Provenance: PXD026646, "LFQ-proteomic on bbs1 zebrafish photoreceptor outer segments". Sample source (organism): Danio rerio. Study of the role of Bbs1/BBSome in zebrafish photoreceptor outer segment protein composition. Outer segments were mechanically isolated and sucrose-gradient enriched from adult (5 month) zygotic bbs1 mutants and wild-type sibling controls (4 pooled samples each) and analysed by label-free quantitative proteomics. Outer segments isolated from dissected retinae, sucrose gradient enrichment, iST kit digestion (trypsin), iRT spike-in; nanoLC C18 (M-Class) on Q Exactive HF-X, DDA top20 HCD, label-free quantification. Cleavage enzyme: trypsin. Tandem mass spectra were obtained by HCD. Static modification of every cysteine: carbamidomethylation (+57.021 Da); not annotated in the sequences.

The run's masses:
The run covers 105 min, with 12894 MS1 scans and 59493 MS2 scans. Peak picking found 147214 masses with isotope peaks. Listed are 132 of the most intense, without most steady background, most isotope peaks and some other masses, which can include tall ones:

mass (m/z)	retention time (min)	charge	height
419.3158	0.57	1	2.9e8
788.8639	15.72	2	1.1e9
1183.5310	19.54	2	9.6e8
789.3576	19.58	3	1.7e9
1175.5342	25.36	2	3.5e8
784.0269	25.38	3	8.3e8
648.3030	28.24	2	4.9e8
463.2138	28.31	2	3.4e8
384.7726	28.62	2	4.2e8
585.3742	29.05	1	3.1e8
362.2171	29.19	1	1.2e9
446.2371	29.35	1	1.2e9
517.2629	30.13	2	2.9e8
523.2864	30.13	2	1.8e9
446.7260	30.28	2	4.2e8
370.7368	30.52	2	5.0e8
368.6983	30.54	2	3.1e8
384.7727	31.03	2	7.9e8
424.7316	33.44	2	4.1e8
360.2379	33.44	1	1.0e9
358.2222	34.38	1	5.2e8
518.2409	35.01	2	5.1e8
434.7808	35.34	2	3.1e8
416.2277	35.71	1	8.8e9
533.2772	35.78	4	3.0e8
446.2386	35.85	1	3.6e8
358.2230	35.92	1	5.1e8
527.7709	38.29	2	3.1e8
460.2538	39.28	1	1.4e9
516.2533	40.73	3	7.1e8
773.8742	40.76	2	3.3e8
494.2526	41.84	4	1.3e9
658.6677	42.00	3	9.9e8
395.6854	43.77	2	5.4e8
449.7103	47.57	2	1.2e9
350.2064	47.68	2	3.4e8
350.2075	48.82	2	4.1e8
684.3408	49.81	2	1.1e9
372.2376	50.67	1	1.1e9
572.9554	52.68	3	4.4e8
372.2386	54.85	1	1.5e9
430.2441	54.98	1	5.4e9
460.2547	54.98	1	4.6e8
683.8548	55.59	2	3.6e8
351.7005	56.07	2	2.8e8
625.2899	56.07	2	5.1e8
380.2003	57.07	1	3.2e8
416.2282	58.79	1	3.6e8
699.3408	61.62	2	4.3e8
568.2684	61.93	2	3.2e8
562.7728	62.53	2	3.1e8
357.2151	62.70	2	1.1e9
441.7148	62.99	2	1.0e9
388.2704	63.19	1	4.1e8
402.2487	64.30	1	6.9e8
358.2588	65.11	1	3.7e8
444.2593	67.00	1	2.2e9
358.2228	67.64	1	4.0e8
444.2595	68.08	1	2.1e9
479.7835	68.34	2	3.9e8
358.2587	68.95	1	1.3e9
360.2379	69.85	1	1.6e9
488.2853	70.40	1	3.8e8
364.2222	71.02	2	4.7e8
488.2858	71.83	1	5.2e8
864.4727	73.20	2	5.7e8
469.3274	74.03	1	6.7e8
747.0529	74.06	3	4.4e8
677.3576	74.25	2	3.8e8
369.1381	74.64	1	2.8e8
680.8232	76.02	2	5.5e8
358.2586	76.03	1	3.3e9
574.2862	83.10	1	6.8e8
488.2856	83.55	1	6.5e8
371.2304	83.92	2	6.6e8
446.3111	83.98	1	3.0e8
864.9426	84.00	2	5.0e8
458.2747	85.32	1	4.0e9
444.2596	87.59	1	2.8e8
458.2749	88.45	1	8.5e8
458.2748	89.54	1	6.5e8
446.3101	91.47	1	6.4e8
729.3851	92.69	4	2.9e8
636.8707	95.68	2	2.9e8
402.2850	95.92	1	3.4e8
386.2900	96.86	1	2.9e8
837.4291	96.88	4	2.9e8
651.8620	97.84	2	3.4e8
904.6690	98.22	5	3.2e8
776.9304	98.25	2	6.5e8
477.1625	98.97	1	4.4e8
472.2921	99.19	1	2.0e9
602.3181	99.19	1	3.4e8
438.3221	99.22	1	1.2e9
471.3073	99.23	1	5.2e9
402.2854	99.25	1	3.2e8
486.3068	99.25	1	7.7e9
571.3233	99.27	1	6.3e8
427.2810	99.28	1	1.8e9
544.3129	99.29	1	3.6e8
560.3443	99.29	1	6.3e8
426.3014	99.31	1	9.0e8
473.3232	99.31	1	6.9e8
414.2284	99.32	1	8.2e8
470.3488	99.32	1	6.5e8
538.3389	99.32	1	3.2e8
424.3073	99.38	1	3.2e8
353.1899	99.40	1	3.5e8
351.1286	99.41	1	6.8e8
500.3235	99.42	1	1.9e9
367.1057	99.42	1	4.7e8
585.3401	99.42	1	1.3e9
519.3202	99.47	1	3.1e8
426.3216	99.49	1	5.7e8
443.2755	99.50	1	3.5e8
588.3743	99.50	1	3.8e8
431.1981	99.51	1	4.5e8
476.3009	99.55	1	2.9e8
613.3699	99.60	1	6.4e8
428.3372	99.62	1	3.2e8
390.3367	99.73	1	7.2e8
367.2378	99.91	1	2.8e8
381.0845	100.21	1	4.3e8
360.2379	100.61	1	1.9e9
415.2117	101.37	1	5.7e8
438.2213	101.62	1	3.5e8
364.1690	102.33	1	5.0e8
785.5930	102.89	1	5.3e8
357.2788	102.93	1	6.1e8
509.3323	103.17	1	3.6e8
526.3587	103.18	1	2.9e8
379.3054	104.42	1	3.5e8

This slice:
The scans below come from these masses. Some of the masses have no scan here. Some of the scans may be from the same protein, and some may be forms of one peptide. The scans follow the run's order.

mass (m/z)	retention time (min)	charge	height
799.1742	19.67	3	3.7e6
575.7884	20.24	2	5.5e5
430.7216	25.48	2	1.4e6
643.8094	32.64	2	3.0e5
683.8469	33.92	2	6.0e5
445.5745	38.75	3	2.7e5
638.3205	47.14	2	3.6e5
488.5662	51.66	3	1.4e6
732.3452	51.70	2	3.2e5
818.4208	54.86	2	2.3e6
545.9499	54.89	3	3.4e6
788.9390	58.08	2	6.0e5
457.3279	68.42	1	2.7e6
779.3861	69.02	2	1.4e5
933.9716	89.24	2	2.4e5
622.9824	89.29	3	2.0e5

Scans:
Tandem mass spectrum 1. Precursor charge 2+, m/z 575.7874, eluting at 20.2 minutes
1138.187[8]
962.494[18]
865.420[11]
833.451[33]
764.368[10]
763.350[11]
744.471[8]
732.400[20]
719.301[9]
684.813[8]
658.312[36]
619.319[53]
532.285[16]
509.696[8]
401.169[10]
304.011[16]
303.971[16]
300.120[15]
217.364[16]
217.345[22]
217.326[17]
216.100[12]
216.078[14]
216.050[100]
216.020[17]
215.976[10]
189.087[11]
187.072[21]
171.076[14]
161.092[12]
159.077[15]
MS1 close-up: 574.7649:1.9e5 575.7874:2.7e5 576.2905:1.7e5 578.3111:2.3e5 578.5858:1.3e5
Ion assignments:
532.285 y5
619.319 y6 +S
732.400 y7 +L
833.451 y8 +T
962.494 y9 +E
189.087 b2 +TS
171.076 b2-H2O
300.120 b3-H2O
401.169 b4-H2O
161.092 a2
Suggested sequence: TSETLSTAGQR
Estimated confidence: secure
Source protein: Tumor protein D53 isoform X1 (tpd52l1, A0A8M2B812)

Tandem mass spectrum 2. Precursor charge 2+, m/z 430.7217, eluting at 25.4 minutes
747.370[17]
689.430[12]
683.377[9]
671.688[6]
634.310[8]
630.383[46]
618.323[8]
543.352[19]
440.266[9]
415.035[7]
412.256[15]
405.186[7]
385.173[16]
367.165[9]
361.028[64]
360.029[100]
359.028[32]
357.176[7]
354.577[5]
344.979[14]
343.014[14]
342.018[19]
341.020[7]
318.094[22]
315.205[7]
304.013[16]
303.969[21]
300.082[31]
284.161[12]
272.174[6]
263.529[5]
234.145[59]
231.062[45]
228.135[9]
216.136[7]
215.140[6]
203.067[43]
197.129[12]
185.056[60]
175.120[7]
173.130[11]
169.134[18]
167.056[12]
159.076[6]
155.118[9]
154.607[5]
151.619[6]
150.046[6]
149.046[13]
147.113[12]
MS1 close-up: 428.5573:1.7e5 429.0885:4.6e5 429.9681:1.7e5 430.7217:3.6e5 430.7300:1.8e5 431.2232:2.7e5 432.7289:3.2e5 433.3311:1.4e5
Ion assignments:
147.113 y1 +K
234.145 y2 +S
543.352 y5 +IPV
630.383 y6 +S
231.062 b2 +DD
318.094 b3 +S
216.136 y2-H2O
315.205 y3-H2O
412.256 y4-H2O
300.082 b3-H2O
203.067 a2
284.161 internal-PVS
Suggested sequence: DDSIPVSK
Estimated confidence: probable
Source protein: Electron transfer flavoprotein-ubiquinone oxidoreductase (etfdh, Q66I16)

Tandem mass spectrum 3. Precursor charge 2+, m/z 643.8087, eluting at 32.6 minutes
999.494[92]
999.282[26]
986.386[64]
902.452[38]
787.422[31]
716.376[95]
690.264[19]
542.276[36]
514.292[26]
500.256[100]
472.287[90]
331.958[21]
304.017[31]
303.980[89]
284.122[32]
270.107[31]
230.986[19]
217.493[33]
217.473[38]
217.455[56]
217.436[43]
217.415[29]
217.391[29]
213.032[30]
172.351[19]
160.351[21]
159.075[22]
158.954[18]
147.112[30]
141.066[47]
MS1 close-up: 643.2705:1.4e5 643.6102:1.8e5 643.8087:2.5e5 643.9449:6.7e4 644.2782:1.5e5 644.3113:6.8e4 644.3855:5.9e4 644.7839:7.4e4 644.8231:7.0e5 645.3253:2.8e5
Ion assignments:
147.112 y1 +K
716.376 y6
787.422 y7 +A
902.452 y8 +D
999.494 y9 +P
500.256 y9^2
159.075 b2 +GT
141.066 b2-H2O
270.107 b3-H2O
284.122 internal-PDA
Suggested sequence: GTEPDAPTEELK
Estimated confidence: secure
Source protein: peptidylprolyl isomerase (fkbp3, Q503C0)

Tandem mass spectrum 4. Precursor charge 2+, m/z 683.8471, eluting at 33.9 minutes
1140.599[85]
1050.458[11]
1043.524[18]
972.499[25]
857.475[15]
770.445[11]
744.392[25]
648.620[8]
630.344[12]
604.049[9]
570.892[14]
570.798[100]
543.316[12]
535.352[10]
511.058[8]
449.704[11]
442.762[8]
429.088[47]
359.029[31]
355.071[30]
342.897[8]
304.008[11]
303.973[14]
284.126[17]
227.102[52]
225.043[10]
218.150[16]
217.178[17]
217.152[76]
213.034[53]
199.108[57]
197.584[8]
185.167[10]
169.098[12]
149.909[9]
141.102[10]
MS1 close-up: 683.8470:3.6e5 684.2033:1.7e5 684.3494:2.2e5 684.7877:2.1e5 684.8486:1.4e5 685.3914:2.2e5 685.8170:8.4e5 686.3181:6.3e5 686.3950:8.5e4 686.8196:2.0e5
Ion assignments:
218.150 y2 +AK
543.316 y5 +PEV
630.344 y6 +S
744.392 y7 +N
857.475 y8 +I
972.499 y9 +D
1043.524 y10 +A
1140.599 y11 +P
570.798 y11^2
227.102 b2 +PE
1050.458 b10
199.108 a2
141.102 internal-PA-CO
169.098 internal-PA
284.126 internal-PAD
Suggested sequence: PEPADINSPEVAK
Estimated confidence: secure
Source protein: Polyadenylate-binding protein-interacting protein 2B (paip2b, Q6PBS9)

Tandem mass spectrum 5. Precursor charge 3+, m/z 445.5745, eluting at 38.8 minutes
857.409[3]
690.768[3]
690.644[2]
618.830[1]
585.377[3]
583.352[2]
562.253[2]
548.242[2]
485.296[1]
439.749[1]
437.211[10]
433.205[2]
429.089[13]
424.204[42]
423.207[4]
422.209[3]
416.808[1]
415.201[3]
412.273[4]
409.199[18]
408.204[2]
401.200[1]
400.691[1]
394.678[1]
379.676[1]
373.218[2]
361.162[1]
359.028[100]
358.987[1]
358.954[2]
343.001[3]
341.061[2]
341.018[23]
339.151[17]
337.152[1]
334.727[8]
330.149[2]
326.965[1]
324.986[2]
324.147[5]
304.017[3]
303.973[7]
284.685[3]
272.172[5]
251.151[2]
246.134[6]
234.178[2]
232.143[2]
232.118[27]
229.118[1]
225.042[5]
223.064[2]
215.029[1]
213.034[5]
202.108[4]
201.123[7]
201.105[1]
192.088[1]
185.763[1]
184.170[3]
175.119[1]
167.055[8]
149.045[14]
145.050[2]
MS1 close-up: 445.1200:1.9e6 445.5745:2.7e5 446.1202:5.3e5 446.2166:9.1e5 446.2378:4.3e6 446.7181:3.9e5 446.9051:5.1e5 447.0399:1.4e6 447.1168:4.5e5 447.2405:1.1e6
Ion assignments:
175.119 y1 +R
373.218 y3 +PT
583.352 y5 +PL
439.749 y8^2 +HGT
229.118 b2 +VE
201.123 a2
Suggested sequence: VELDHGTPLPTR
Estimated confidence: probable
Source protein: Neuroligin-2b isoform X1 (nlgn2b, A0AC58GIJ8)

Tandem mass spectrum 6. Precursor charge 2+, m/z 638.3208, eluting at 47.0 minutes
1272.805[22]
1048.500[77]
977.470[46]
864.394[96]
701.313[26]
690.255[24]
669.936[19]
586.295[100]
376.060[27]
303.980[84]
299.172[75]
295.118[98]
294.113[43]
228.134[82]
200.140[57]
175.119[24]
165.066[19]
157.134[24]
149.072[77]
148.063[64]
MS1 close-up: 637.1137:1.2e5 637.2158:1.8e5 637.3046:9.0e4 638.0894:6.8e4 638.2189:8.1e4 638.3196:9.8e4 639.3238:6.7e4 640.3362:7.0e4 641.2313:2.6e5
Ion assignments:
175.119 y1 +R
586.295 y5
977.470 y8 +IYD
1048.500 y9 +A
228.134 b2 +NL
299.172 b3 +A
200.140 a2
Suggested sequence: NLAIYDGPEQR
Estimated confidence: secure
Source protein: Electron transfer flavoprotein-ubiquinone oxidoreductase (etfdh, Q66I16)

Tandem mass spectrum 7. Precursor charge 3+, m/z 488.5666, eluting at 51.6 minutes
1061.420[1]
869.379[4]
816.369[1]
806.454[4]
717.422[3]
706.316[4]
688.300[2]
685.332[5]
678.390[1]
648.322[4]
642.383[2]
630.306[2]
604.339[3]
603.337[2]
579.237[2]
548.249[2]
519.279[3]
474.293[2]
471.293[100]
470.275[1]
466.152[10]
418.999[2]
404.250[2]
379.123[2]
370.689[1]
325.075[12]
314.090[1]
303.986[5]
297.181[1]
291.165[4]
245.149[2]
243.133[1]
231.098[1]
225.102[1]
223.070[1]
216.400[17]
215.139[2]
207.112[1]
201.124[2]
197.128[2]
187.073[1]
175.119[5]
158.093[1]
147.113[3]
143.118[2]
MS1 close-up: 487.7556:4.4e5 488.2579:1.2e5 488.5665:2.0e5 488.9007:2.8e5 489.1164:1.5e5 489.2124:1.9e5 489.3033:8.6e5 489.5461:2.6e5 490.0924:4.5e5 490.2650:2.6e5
Ion assignments:
147.113 y1 +K
291.165 y3 +GS
404.250 y4 +I
519.279 y5 +D
648.322 y6 +E
685.332 b6
816.369 b7 +M
630.306 y6-H2O
Suggested sequence: VVHSFDMEDIGSK
Estimated confidence: probable
Source protein: Uncharacterized protein LOC541492 (zgc:110843, Q58EB0)

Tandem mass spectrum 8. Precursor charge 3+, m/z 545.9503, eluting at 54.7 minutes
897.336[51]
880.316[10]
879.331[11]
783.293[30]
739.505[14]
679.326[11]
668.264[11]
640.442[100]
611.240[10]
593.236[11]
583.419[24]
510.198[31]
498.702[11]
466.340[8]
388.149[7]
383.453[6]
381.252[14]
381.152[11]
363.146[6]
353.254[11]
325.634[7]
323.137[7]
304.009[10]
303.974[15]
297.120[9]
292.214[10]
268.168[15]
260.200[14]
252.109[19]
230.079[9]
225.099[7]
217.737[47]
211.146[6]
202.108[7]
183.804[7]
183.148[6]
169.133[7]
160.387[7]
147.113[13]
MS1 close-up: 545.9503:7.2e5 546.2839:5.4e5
Ion assignments:
147.113 y1 +K
260.200 y2 +I
583.419 y5 +PLI
292.214 y5^2
640.442 y6 +G
739.505 y7 +V
252.109 b2 +HN
381.152 b3 +E
510.198 b4 +E
611.240 b5 +T
668.264 b6 +G
783.293 b7 +D
897.336 b8 +N
498.702 b9^2 +V
363.146 b3-H2O
593.236 b5-H2O
297.120 b5-H2O^2
325.634 b6-H2O^2
879.331 b8-H2O
880.316 b8-NH3
183.148 internal-PL-CO
211.146 internal-PL
230.079 internal-DN
268.168 internal-GPL
381.252 internal-GPLI
388.149 internal-TGDN
Suggested sequence: HNEETGDNVGPLIIK
Estimated confidence: secure
Source protein: Uncharacterized protein LOC541492 (zgc:110843, Q58EB0)

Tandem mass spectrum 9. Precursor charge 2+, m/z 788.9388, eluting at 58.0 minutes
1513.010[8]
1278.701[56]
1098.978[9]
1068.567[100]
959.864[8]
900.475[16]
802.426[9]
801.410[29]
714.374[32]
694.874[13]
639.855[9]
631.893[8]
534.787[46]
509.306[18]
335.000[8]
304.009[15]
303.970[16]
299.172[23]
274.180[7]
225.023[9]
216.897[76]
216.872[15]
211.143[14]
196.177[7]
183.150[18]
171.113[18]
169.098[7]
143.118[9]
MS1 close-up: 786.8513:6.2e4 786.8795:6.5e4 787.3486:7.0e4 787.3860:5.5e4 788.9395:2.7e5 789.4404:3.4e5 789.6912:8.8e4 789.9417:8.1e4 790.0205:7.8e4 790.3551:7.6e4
Ion assignments:
714.374 y7
801.410 y8 +S
900.475 y9 +V
1068.567 y11 +PA
534.787 y11^2
1278.701 y13 +PL
639.855 y13^2
171.113 b2 +VA
299.172 b3 +Q
509.306 b5 +PL
694.874 y14-H2O^2
143.118 a2
169.098 internal-PA
183.150 internal-PL-CO
211.143 internal-PL
Suggested sequence: VAQPLPAVSPGGLQDK
Estimated confidence: probable
Source protein: C-terminal-binding protein 2 (ctbp2a, A0AB32TB39)

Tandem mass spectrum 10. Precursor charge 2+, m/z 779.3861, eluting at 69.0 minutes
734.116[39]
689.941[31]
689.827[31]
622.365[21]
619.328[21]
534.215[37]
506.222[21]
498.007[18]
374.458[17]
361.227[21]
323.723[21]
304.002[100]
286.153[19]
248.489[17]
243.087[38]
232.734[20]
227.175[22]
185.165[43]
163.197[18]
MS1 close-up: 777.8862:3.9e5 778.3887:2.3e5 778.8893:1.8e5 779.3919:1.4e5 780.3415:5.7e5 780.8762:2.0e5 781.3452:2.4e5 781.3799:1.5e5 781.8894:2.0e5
Ion assignments: no ion series assigned
Suggested sequence: no reliable match

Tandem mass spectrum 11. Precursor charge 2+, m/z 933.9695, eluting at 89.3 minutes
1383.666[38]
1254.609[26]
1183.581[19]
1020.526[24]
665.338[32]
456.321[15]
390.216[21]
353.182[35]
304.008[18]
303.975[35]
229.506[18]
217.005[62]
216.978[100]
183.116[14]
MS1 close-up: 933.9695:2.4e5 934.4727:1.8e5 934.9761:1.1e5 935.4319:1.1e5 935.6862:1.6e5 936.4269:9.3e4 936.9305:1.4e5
Ion assignments:
390.216 y3 +SQR
665.338 y5 +FQ
1020.526 y8 +NQL
1183.581 y9 +Y
1254.609 y10 +A
1383.666 y11 +E
353.182 b3-H2O
Suggested sequence: EQLIEAYNQLFQSQR
Estimated confidence: probable
Source protein: peptidylprolyl isomerase (fkbp3, Q503C0)

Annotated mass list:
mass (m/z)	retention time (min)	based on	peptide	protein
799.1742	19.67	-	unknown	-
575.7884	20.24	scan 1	TSETLSTAGQR	tpd52l1
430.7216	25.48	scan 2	DDSIPVSK	etfdh
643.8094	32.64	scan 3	GTEPDAPTEELK	fkbp3
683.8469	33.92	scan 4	PEPADINSPEVAK	paip2b
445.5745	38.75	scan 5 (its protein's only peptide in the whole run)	VELDHGTPLPTR	nlgn2b (rests on one peptide)
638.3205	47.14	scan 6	NLAIYDGPEQR	etfdh
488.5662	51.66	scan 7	VVHSFDMEDIGSK	Uncharacterized protein LOC541492 (Q58EB0)
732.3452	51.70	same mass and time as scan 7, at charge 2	VVHSFDMEDIGSK	Uncharacterized protein LOC541492 (Q58EB0)
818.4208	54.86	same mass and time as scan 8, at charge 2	HNEETGDNVGPLIIK	Uncharacterized protein LOC541492 (Q58EB0)
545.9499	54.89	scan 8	HNEETGDNVGPLIIK	Uncharacterized protein LOC541492 (Q58EB0)
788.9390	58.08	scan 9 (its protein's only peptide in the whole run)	VAQPLPAVSPGGLQDK	ctbp2a (rests on one peptide)
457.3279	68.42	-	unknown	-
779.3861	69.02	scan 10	unknown	-
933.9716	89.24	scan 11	EQLIEAYNQLFQSQR	fkbp3
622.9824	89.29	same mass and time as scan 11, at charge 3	EQLIEAYNQLFQSQR	fkbp3

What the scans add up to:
- Scans 2 and 6: 2 peptides of Electron transfer flavoprotein-ubiquinone oxidoreductase (etfdh, Q66I16). These scans cover residues 541-559 of its 617 residues.
- Scans 3 and 11: 2 peptides of peptidylprolyl isomerase (fkbp3, Q503C0). These scans cover residues 56-70 and 73-84 of its 220 residues.
- Scans 7 and 8: 2 peptides of Uncharacterized protein LOC541492 (zgc:110843, Q58EB0). These scans cover residues 69-81 and 103-117 of its 121 residues.